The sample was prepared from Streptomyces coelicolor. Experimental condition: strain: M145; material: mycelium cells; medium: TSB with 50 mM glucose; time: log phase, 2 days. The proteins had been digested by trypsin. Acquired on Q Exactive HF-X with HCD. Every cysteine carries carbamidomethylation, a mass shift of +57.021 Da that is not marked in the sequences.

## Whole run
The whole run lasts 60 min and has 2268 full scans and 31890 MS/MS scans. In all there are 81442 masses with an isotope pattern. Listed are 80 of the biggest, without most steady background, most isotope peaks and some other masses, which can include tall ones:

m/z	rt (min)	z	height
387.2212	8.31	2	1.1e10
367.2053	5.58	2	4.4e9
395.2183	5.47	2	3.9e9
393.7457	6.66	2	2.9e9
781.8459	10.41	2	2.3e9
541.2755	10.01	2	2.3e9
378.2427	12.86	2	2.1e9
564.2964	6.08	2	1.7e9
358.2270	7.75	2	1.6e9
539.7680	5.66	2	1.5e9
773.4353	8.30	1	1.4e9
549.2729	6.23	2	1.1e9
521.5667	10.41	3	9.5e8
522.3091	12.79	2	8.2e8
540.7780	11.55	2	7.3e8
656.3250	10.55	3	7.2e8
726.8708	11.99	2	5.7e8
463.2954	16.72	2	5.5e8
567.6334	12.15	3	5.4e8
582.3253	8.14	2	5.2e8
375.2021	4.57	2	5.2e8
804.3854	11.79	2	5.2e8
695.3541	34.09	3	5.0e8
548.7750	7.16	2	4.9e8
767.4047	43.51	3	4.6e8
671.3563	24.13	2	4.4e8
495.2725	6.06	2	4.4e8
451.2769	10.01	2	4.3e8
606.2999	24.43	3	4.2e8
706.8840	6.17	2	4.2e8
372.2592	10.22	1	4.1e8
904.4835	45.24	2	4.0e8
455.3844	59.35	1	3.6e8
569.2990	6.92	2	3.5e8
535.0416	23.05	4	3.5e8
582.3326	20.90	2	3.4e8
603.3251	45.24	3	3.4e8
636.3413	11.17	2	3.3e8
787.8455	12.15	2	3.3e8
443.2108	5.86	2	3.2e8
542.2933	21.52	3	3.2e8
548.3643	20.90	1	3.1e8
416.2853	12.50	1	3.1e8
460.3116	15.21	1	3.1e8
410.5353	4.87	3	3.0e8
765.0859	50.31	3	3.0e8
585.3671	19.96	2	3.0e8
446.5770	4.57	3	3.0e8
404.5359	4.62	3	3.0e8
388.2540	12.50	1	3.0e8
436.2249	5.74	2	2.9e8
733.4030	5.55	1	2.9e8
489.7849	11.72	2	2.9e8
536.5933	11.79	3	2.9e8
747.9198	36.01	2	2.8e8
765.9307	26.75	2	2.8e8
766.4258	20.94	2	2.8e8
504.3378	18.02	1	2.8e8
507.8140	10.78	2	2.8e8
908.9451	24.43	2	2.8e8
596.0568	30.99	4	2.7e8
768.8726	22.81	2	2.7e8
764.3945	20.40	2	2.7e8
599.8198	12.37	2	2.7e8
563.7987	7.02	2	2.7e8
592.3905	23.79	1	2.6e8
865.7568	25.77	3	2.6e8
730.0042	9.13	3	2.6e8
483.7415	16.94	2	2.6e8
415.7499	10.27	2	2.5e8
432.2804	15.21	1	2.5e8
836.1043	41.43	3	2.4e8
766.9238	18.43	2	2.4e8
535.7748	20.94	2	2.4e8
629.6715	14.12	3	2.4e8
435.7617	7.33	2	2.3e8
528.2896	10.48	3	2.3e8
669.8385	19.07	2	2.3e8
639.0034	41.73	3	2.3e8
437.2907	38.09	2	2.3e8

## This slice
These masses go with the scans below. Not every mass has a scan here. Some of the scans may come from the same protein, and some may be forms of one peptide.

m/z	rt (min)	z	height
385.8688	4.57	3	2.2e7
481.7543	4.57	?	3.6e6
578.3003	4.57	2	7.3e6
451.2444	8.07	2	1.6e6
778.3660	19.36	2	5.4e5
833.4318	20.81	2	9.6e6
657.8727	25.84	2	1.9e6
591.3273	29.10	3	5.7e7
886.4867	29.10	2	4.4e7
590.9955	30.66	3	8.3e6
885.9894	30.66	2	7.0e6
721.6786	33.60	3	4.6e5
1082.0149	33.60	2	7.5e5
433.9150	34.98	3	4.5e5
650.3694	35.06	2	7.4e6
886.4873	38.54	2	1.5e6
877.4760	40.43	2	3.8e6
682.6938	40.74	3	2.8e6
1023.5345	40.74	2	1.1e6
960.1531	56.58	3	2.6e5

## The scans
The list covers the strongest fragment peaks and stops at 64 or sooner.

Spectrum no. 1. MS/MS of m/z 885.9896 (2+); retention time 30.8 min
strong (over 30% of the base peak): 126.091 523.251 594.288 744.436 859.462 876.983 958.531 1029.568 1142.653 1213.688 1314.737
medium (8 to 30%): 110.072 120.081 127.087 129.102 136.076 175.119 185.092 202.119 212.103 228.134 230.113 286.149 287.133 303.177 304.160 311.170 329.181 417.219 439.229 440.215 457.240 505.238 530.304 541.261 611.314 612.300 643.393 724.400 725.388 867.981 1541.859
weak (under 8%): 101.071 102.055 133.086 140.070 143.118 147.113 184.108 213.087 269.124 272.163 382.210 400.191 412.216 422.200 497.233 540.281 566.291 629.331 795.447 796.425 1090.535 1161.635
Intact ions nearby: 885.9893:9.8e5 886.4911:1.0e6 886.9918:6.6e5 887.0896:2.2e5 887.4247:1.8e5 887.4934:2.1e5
What each peak is:
y1 +R	175.119
y2 +Q	303.177
y3 +N	417.219
y4 +I	530.304
y5 +I	643.393
y6 +T	744.436
y7 +D	859.462
y8 +V	958.531
y9 +A	1029.568
y10 +L	1142.653
y11 +A	1213.688
y12 +T	1314.737
y14 +GK[Acetyl]	1541.859
b2 +QT	230.113
b3 +G	287.133
b4 +K[Acetyl]	457.240
b6 +TA	629.331
y2-NH3	286.149
y3-NH3	400.191
b2-H2O	212.103
b2-NH3	213.087
b3-H2O	269.124
b4-H2O	439.229
b4-NH3	440.215
b5-H2O	540.281
b5-NH3	541.261
b6-H2O	611.314
b6-NH3	612.300
b7-H2O	724.400
b7-NH3	725.388
b8-NH3	796.425
a1	101.071
a2	202.119
p-H2O++	876.983
GK[Acetyl] internal	228.134
K[Acetyl]T internal	272.163
TGK[Acetyl]-H2O internal	311.170
TGK[Acetyl] internal	329.181
Imm-K(ac)-NH3	126.091
Imm-K(ac)	143.118
Candidates, best first:
1) QTGK[Acetyl]TALAVDTIINQR, 0.99

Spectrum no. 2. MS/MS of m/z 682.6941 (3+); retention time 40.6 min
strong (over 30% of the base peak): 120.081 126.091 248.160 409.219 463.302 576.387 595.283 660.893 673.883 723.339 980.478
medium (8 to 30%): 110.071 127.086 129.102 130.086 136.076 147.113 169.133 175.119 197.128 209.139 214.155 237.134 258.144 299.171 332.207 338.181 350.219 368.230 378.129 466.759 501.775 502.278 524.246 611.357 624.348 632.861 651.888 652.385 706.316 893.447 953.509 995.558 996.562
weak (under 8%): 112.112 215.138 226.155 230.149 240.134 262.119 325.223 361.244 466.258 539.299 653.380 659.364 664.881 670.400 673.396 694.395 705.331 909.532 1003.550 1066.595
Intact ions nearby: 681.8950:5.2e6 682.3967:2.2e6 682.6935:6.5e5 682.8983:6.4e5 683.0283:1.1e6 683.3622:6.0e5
What each peak is:
y1 +R	175.119
y2 +Y	338.181
y3 +A	409.219
y4 +D	524.246
y5 +A	595.283
y6 +Q	723.339
y7 +K[Acetyl]	893.447
y8 +S	980.478
b2 +HV	237.134
b3 +L	350.219
b4 +I	463.302
b5 +I	576.387
b8 +FDD	953.509
b9 +L	1066.595
y6-H2O	705.331
y6-NH3	706.316
b3-H2O	332.207
a2	209.139
SK[Acetyl]-CO internal	230.149
SK[Acetyl]-H2O internal	240.134
SK[Acetyl] internal	258.144
K[Acetyl]Q internal	299.171
FDD internal	378.129
Imm-H	110.071
Imm-F	120.081
Imm-K(ac)-NH3	126.091
Imm-Y	136.076
Candidates, best first:
1) HVLIIFDDLSK[Acetyl]QADAYR, 0.99

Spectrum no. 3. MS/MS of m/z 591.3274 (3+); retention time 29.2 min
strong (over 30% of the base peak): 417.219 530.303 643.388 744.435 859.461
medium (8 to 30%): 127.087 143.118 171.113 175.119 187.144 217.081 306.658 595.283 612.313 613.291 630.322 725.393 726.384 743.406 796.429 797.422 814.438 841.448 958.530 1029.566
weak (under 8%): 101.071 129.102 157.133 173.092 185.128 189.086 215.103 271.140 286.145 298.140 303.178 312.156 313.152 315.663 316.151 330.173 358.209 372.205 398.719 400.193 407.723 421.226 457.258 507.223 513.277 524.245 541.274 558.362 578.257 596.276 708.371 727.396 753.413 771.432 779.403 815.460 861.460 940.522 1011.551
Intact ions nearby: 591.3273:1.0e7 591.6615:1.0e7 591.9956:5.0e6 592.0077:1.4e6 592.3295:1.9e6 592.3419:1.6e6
Relative to scan 1, the neutral mass is about 1.00 Da heavier. Recurring here: scan 1's y2, y3, y4, y5, y6, y7, y8 and y9. Shifted by that mass: scan 1's b6 to 630.322.
What each peak is:
y1 +R	175.119
y2 +Q	303.178
y3 +N	417.219
y4 +I	530.303
y5 +I	643.388
y6 +T	744.435
y7 +D	859.461
y8 +V	958.530
y9 +A	1029.566
b6	630.322
b6++	315.663
b7 +L	743.406
b7++	372.205
b8 +A	814.438
b8++	407.723
b9++ +V	457.258
y3-NH3	400.193
y4-NH3	513.277
y7-H2O	841.448
y7-H2O++	421.226
y8-H2O	940.522
y9-H2O	1011.551
b5-H2O	541.274
b5-H2O++	271.140
b6-H2O	612.313
b6-NH3	613.291
b6-H2O++	306.658
b7-H2O	725.393
b7-NH3	726.384
b8-H2O	796.429
b8-H2O++	398.719
a1	101.071
AV-CO internal	143.118
AL-CO internal	157.133
AV internal	171.113
TA internal	173.092
AL internal	185.128
DT-CO internal	189.086
VD internal	215.103
DT internal	217.081
VDT-H2O internal	298.140
VDT internal	316.151
Candidates, best first:
1) QTGK[Carbamyl]TALAVDTIINQR, 0.80
2) [Carbamyl]-QTGKTALAVDTIINQR, 0.05

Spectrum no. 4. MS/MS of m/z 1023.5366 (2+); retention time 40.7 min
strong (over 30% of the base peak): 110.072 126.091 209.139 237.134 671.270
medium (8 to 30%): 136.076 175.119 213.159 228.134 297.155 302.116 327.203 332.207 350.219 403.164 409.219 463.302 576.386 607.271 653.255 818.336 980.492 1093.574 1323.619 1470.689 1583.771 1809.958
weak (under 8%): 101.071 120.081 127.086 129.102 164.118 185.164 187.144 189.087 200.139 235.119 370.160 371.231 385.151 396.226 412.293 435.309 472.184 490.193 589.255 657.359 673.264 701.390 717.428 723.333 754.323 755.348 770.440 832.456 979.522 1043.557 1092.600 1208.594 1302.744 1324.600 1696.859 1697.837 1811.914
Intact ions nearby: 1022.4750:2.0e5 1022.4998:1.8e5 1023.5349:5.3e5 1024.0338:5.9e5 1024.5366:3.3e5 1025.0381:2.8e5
Same neutral mass as scan 2, in a different charge state and at about the same time. Recurring here: scan 2's b2, b3, b4, b5, y1, y3 and y8.
What each peak is:
y1 +R	175.119
y3 +AY	409.219
y8	980.492
y9 +L	1093.574
y10 +D	1208.594
y11 +D	1323.619
y12 +F	1470.689
y13 +I	1583.771
y14 +I	1696.859
y15 +L	1809.958
b2 +HV	237.134
b3 +L	350.219
b4 +I	463.302
b5 +I	576.386
b3-H2O	332.207
a2	209.139
a4	435.309
VL-CO internal	185.164
VL internal	213.159
LSK[Acetyl] internal	371.231
Imm-Q	101.071
Imm-H	110.072
Imm-F	120.081
Imm-K(ac)-NH3	126.091
Imm-Y	136.076
Candidates, best first:
1) HVLIIFDDLSK[Acetyl]QADAYR, 0.99

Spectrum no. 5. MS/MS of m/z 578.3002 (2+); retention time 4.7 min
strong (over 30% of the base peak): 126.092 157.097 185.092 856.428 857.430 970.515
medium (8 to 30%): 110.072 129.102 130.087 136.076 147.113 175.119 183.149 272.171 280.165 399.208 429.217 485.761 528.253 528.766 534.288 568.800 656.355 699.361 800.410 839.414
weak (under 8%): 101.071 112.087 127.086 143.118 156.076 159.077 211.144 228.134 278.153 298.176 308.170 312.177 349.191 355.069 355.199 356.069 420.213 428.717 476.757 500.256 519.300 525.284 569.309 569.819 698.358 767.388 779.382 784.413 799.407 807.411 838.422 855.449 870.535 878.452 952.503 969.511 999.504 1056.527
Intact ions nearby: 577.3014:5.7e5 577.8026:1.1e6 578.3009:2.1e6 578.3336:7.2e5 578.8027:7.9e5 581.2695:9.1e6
What each peak is:
y1 +K	147.113
y2 +M	278.153
y3 +A	349.191
y4 +K[Acetyl]	519.300
y5 +H	656.355
y6 +Q	784.413
y7 +A	855.449
y9 +GS	999.504
y10 +G	1056.527
y10++	528.766
b2 +VG	157.097
b8	807.411
b9 +A	878.452
y1-NH3	130.087
y6-NH3	767.388
y7-NH3	838.422
a2	129.102
Imm-Q	101.071
Imm-H	110.072
Imm-K(ac)-NH3	126.092
Imm-K(ac)	143.118
Candidates, best first:
1) VGGSAQHK[Acetyl]AMK, 0.99

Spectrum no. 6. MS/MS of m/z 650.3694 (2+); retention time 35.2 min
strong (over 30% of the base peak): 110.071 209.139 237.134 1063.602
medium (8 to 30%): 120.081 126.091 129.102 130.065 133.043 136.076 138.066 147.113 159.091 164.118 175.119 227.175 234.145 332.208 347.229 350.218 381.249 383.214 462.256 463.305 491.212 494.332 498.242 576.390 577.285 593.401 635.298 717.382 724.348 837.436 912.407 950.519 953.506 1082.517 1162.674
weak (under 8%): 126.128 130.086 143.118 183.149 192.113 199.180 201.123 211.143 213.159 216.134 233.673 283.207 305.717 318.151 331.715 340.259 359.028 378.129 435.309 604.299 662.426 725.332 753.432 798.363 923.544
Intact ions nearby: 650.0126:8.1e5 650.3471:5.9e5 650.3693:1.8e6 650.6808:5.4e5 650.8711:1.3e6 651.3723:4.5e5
Relative to scan 4, the neutral mass is about 746.33 Da lighter. The peaks in common include scan 4's b2, b3, b4 and b5. Shifted by that mass: that scan's y10 to 462.256 (y4 here), y11 to 577.285 (y5 here), y12 to 724.348 (y6 here), y13 to 837.436 (y7 here), y14 to 950.519 (y8 here).
What each peak is:
y1 +K	147.113
y2 +S	234.145
y3 +L	347.229
y4 +D	462.256
y5 +D	577.285
y6 +F	724.348
y7 +I	837.436
y8 +I	950.519
y9 +L	1063.602
y10 +V	1162.674
b2 +HV	237.134
b3 +L	350.218
b4 +I	463.305
b5 +I	576.390
b8 +FDD	953.506
y1-H2O	129.102
y1-NH3	130.086
y2-H2O	216.134
b3-H2O	332.208
a2	209.139
a4	435.309
LI-CO internal	199.180
LS internal	201.123
VL internal	213.159
LI internal	227.175
LII internal	340.259
FDD internal	378.129
IFDD internal	491.212
Imm-H	110.071
Imm-F	120.081
Candidates, best first:
1) HVLIIFDDLSK, 0.99

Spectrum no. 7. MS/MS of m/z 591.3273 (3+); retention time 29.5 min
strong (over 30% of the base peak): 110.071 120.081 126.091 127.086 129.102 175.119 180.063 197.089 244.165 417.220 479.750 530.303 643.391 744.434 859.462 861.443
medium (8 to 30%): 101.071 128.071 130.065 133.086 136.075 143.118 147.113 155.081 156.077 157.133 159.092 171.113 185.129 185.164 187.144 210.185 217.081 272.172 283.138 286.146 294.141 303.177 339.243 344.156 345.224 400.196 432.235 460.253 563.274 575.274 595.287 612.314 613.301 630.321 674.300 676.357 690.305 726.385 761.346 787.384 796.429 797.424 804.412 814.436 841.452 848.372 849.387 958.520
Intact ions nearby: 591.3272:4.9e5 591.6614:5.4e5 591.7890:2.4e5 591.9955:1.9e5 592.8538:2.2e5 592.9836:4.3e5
Compared with scan 1, the neutral mass is about 1.00 Da heavier. Recurring here: that scan's y1, y2, y3, y4, y5, y6 and y7. Moved by the same mass: scan 1's b6 to 630.321.
What each peak is:
y1 +R	175.119
y2 +Q	303.177
y3 +N	417.220
y4 +I	530.303
y5 +I	643.391
y6 +T	744.434
y7 +D	859.462
b6	630.321
b8 +LA	814.436
y3-NH3	400.196
y7-H2O	841.452
b6-H2O	612.314
b8-H2O	796.429
a1	101.071
Candidates, best first:
1) QTGK[Carbamyl]TALAVDTIINQR, 0.90

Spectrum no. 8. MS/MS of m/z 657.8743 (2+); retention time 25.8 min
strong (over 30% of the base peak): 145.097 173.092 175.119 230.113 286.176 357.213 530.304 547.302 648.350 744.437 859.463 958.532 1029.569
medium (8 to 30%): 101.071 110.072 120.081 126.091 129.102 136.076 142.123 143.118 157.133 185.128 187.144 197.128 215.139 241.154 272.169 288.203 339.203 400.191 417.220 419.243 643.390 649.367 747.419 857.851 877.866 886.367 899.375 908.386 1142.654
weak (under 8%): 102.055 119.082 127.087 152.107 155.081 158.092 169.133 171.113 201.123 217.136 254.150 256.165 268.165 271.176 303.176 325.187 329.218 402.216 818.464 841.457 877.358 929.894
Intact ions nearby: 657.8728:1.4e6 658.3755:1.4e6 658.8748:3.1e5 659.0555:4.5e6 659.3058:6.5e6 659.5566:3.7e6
Relative to scan 1, this peptide measures about 456.23 Da lighter. Shared peaks include that scan's y3, y4, y5, y6, y7, y8, y9 and y10.
What each peak is:
y1 +R	175.119
y2 +Q	303.176
y3 +N	417.220
y4 +I	530.304
y5 +I	643.390
y6 +T	744.437
y7 +D	859.463
y8 +V	958.532
y9 +A	1029.569
y10 +L	1142.654
b2 +TA	173.092
b3 +L	286.176
b4 +A	357.213
y1-NH3	158.092
y3-NH3	400.191
y7-H2O	841.457
b2-H2O	155.081
b3-H2O	268.165
b4-H2O	339.203
a2	145.097
a4	329.218
AV-CO internal	143.118
AL-CO internal	157.133
AV internal	171.113
AL internal	185.128
TI-CO internal	187.144
TI-H2O internal	197.128
TI internal	215.139
ALA internal	256.165
Imm-Q	101.071
Candidates, best first:
1) TALAVDTIINQR, 0.99

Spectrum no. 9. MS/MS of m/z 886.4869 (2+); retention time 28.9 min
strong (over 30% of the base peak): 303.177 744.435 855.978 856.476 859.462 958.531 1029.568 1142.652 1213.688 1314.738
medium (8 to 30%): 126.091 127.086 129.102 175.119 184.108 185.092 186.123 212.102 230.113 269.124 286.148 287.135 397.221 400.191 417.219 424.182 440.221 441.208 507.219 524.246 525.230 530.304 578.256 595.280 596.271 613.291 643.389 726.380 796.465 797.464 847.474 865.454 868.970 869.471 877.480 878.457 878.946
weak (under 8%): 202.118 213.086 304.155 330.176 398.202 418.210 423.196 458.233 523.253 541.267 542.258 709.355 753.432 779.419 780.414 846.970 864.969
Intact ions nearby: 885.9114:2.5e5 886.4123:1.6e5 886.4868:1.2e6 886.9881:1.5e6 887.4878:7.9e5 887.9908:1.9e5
Same neutral mass as scan 7, in a different charge state. Shared peaks include that scan's y1, y2, y3, y4, y5, y6 and y7.
What each peak is:
y1 +R	175.119
y2 +Q	303.177
y3 +N	417.219
y4 +I	530.304
y5 +I	643.389
y6 +T	744.435
y7 +D	859.462
y8 +V	958.531
y9 +A	1029.568
y10 +L	1142.652
y11 +A	1213.688
y12 +T	1314.738
b2 +QT	230.113
b3 +G	287.135
b4 +K[Carbamyl]	458.233
y2-NH3	286.148
y3-NH3	400.191
b2-H2O	212.102
b2-NH3	213.086
b3-H2O	269.124
b4-H2O	440.221
b4-NH3	441.208
b5-H2O	541.267
b5-NH3	542.258
b6-NH3	613.291
b7-NH3	726.380
a2	202.118
p-H2O++	877.480
TGK[Carbamyl] internal	330.176
Candidates, best first:
1) QTGK[Carbamyl]TALAVDTIINQR, 0.90

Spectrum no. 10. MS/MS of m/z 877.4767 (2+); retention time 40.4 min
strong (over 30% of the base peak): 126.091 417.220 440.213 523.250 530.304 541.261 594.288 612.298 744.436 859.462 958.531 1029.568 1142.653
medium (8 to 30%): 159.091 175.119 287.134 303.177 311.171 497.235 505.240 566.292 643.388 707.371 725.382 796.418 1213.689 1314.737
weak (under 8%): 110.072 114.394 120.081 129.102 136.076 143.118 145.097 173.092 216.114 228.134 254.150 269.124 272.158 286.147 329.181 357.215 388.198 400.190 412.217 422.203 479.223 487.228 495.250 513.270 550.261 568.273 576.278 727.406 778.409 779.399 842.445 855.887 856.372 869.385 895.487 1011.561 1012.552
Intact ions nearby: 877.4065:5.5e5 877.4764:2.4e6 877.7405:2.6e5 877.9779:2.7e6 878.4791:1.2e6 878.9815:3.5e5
Relative to scan 1, this peptide measures about 17.03 Da lighter. Shared peaks include scan 1's y5, y6, y7, y8, y9, y10, y11 and y12. Moved by the same mass: scan 1's b4 to 440.213, b6 to 612.298.
What each peak is:
y1 +R	175.119
y2 +Q	303.177
y3 +N	417.220
y4 +I	530.304
y5 +I	643.388
y6 +T	744.436
y7 +D	859.462
y8 +V	958.531
y9 +A	1029.568
y10 +L	1142.653
y11 +A	1213.689
y12 +T	1314.737
b4	440.213
b5 +T	541.261
b6 +A	612.298
b7 +L	725.382
b8 +A	796.418
b9 +V	895.487
y3-NH3	400.190
y6-NH3	727.406
y9-H2O	1011.561
b4-H2O	422.203
b5-H2O	523.250
b6-H2O	594.288
b7-H2O	707.371
b8-H2O	778.409
b8-NH3	779.399
a4	412.217
a5	513.270
TA-CO internal	145.097
TA internal	173.092
GK[Acetyl] internal	228.134
K[Acetyl]T-H2O internal	254.150
K[Acetyl]T internal	272.158
TGK[Acetyl]-H2O internal	311.171
TGK[Acetyl] internal	329.181
TALA internal	357.215
Imm-K(ac)-NH3	126.091
Imm-K(ac)	143.118
Candidates, best first:
1) [Gln->pyro-Glu]-QTGK[Acetyl]TALAVDTIINQR, 0.99

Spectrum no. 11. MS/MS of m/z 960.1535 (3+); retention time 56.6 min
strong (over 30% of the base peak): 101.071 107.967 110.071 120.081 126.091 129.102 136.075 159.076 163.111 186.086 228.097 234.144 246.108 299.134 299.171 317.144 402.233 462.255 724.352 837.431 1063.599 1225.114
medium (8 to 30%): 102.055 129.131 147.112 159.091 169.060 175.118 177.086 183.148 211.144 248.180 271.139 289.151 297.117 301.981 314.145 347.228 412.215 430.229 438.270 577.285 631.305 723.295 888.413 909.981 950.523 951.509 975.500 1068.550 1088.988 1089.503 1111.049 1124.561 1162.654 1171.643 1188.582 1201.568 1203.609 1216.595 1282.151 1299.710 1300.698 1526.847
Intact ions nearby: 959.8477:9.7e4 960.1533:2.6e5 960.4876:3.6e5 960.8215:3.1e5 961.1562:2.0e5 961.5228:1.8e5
Relative to scan 6, the neutral mass is about 1578.71 Da heavier. The peaks in common include that scan's y2, y3, y4, y5, y6, y7, y8 and y9.
What each peak is:
y1 +K	147.112
y2 +S	234.144
y3 +L	347.228
y4 +D	462.255
y5 +D	577.285
y6 +F	724.352
y7 +I	837.431
y8 +I	950.523
y9 +L	1063.599
y13	1526.847
y15++ +YE	909.981
y16++ +M	975.500
y17++ +W	1068.550
y20++ +GQQ	1225.114
b2 +TG	159.076
b3 +S	246.108
b4 +A	317.144
b5 +I	430.229
y1-H2O	129.102
y20-NH3++	1216.595
b3-H2O	228.097
b4-H2O	299.134
b5-H2O	412.215
a4	289.151
a5	402.233
GQ internal	186.086
IGQ internal	299.171
GQQ internal	314.145
Imm-Q	101.071
Imm-E	102.055
Imm-H	110.071
Imm-F	120.081
Imm-K(ac)-NH3	126.091
Imm-Y	136.075
Imm-W	159.091
Candidates, best first:
1) TGSAIGQQWMYEGK[Acetyl]HVLIIFDDLSK, 0.99

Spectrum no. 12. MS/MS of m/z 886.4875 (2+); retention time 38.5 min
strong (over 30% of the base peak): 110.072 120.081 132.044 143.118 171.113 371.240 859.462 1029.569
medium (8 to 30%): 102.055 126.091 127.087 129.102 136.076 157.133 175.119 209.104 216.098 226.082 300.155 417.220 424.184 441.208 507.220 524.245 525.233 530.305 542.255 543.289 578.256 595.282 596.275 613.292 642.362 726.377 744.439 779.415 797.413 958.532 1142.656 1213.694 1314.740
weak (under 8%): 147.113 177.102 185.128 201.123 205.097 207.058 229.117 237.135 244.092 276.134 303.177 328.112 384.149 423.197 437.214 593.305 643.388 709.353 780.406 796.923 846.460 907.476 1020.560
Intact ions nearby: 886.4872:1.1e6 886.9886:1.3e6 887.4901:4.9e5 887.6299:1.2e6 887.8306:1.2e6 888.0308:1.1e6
What each peak is:
y1 +R	175.119
y2 +Q	303.177
y3 +N	417.220
y4 +I	530.305
y5 +I	643.388
y6 +T	744.439
y7 +D	859.462
y8 +V	958.532
y9 +A	1029.569
y10 +L	1142.656
y11 +A	1213.694
y12 +T	1314.740
Imm-K(ac)-NH3	126.091
Imm-K(ac)	143.118
Candidates, best first:
1) QTGK[Acetyl]TALAVDTIINQR as its M+1 isotope, 0.60
2) Q[Deamidated]TGK[Acetyl]TALAVDTIINQR, 0.40

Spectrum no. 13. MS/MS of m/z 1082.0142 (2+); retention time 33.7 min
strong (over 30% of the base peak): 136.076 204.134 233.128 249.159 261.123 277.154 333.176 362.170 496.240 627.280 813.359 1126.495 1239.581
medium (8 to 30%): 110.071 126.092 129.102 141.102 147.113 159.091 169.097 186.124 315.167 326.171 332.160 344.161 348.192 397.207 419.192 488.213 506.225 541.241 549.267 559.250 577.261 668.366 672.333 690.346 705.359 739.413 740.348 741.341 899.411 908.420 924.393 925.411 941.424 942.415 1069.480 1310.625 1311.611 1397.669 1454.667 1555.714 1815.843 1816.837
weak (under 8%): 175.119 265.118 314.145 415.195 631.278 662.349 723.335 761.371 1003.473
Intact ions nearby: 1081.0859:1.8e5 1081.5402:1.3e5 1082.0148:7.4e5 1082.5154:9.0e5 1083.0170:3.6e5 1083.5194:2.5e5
What each peak is:
y1 +K	147.113
y2 +G	204.134
y3 +E	333.176
y4 +Y	496.240
y5 +M	627.280
y6 +W	813.359
y7 +Q	941.424
y8 +Q	1069.480
y9 +G	1126.495
y10 +I	1239.581
y11 +A	1310.625
y13 +GS	1454.667
y14 +T	1555.714
y16 +PY	1815.843
y16++	908.420
b2 +YL	277.154
b3 +A	348.192
y1-H2O	129.102
y2-H2O	186.124
y3-H2O	315.167
y7-NH3	924.393
y16-H2O++	899.411
a2	249.159
AP-CO internal	141.102
AP internal	169.097
PY-CO internal	233.128
PY internal	261.123
YT internal	265.118
GQQ internal	314.145
APY internal	332.160
PYT-H2O internal	344.161
PYT internal	362.170
PYTG internal	419.192
PYTGS internal	506.225
PYTGSA internal	577.261
Imm-Y	136.076
Imm-W	159.091
y16 iso1	1816.837
Candidates, best first:
1) YLAPYTGSAIGQQWMYEGK, 0.99

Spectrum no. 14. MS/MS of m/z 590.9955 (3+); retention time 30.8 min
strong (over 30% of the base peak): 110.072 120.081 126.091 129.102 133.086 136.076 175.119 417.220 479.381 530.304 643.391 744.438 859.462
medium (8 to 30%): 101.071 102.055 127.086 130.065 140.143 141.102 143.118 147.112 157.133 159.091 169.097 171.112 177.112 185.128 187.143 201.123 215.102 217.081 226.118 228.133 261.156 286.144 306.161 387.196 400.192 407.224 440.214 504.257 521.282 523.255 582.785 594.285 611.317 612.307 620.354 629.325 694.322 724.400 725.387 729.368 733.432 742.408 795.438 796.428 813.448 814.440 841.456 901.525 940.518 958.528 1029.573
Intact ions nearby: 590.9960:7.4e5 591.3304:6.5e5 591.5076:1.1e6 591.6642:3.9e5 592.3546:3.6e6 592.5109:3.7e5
Same neutral mass as scan 1, in a different charge state and at about the same time. Shared peaks include scan 1's y1, y3, y4, y5, y6, y7, y8 and y9.
What each peak is:
y1 +R	175.119
y3 +NQ	417.220
y4 +I	530.304
y5 +I	643.391
y6 +T	744.438
y7 +D	859.462
y8 +V	958.528
y9 +A	1029.573
b6	629.325
b7 +L	742.408
b8 +A	813.448
b8++	407.224
y3-NH3	400.192
y7-H2O	841.456
y8-H2O	940.518
b4-NH3	440.214
b6-H2O	611.317
b6-H2O++	306.161
b7-H2O	724.400
b7-NH3	725.387
b8-H2O	795.438
b8-NH3	796.428
a1	101.071
Imm-K(ac)-NH3	126.091
Imm-K(ac)	143.118
Candidates, best first:
1) QTGK[Acetyl]TALAVDTIINQR, 0.99

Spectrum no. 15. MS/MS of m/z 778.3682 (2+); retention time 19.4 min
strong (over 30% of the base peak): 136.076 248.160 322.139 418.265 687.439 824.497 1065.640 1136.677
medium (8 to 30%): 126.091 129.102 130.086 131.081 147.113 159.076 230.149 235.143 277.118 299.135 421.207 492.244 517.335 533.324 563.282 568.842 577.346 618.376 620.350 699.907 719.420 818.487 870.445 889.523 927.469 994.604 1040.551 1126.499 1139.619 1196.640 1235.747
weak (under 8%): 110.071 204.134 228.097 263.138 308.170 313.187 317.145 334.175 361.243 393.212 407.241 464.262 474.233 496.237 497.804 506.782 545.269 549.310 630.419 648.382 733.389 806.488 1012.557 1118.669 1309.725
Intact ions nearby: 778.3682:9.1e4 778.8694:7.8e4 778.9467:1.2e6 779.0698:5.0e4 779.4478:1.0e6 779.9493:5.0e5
Against scan 13, the neutral mass is about 607.29 Da lighter. Recurring here: that scan's y1, y2, y4 and y9.
What each peak is:
y1 +K	147.113
y2 +G	204.134
y4 +YE	496.237
y9	1126.499
b2 +TG	159.076
b4 +SA	317.145
y1-H2O	129.102
y1-NH3	130.086
b3-H2O	228.097
b4-H2O	299.135
a2	131.081
Imm-Y	136.076
Candidates, best first:
1) TGSAIGQQWMYEGK, 0.70

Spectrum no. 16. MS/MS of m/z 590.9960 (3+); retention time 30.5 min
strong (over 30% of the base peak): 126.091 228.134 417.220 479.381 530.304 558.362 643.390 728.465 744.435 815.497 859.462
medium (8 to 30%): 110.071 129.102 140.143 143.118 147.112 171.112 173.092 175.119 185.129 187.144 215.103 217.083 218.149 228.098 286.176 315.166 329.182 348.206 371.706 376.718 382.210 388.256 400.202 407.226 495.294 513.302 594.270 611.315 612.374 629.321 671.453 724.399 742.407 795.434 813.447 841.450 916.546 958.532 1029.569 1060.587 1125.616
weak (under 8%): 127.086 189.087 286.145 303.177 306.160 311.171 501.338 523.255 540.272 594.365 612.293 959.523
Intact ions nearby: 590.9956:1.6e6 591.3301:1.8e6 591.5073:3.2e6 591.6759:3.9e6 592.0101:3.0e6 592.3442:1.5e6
Same precursor as scan 14 and at about the same time. Shared peaks include scan 14's y1, y3, y4, y5, y6, y7, y8 and y9.
What each peak is:
y1 +R	175.119
y2 +Q	303.177
y3 +N	417.220
y4 +I	530.304
y5 +I	643.390
y6 +T	744.435
y7 +D	859.462
y8 +V	958.532
y9 +A	1029.569
b6	629.321
b6++	315.166
b7 +L	742.407
b7++	371.706
b8 +A	813.447
b8++	407.226
y7-H2O	841.450
y10-NH3	1125.616
b5-H2O	540.272
b6-H2O	611.315
b6-NH3	612.293
b6-H2O++	306.160
b7-H2O	724.399
b8-H2O	795.434
AV internal	171.112
TA internal	173.092
AL internal	185.129
DT-CO internal	189.087
VD internal	215.103
DT internal	217.083
GK[Acetyl] internal	228.134
TAL internal	286.176
TGK[Acetyl]-H2O internal	311.171
TGK[Acetyl] internal	329.182
Imm-K(ac)-NH3	126.091
Imm-K(ac)	143.118
Candidates, best first:
1) QTGK[Acetyl]TALAVDTIINQR, 0.98

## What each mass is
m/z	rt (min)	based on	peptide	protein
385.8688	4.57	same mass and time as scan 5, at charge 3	VGGSAQHK[Acetyl]AMK	atpA
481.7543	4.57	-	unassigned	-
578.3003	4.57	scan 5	VGGSAQHK[Acetyl]AMK	atpA
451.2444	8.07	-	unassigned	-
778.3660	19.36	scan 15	TGSAIGQQWMYEGK (uncertain)	atpA, if the peptide is right
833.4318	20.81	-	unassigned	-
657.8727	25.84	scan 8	TALAVDTIINQR	atpA
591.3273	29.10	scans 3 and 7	QTGK[Carbamyl]TALAVDTIINQR	atpA
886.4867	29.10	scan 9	QTGK[Carbamyl]TALAVDTIINQR	atpA
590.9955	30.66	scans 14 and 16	QTGK[Acetyl]TALAVDTIINQR	atpA
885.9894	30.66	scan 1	QTGK[Acetyl]TALAVDTIINQR	atpA
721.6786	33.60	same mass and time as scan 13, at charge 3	YLAPYTGSAIGQQWMYEGK	atpA
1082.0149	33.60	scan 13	YLAPYTGSAIGQQWMYEGK	atpA
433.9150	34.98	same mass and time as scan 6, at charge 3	HVLIIFDDLSK	atpA
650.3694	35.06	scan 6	HVLIIFDDLSK	atpA
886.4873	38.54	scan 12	QTGK[Acetyl]TALAVDTIINQR as its M+1 isotope (uncertain)	atpA
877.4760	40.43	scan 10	[Gln->pyro-Glu]-QTGK[Acetyl]TALAVDTIINQR	atpA
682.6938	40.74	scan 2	HVLIIFDDLSK[Acetyl]QADAYR	atpA
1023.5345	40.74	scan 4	HVLIIFDDLSK[Acetyl]QADAYR	atpA
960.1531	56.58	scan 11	TGSAIGQQWMYEGK[Acetyl]HVLIIFDDLSK	atpA

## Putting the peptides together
- Scans 1, 2, 3, 4, 5, 6, 7, 8, 9, 10, 11, 12, 13, 14 and 16: 7 peptides of ATP synthase subunit alpha (atpA, Q9K4D5). These scans cover residues 176-191, 248-283 and 378-388 of its 529 residues. Scan 15 may belong here too.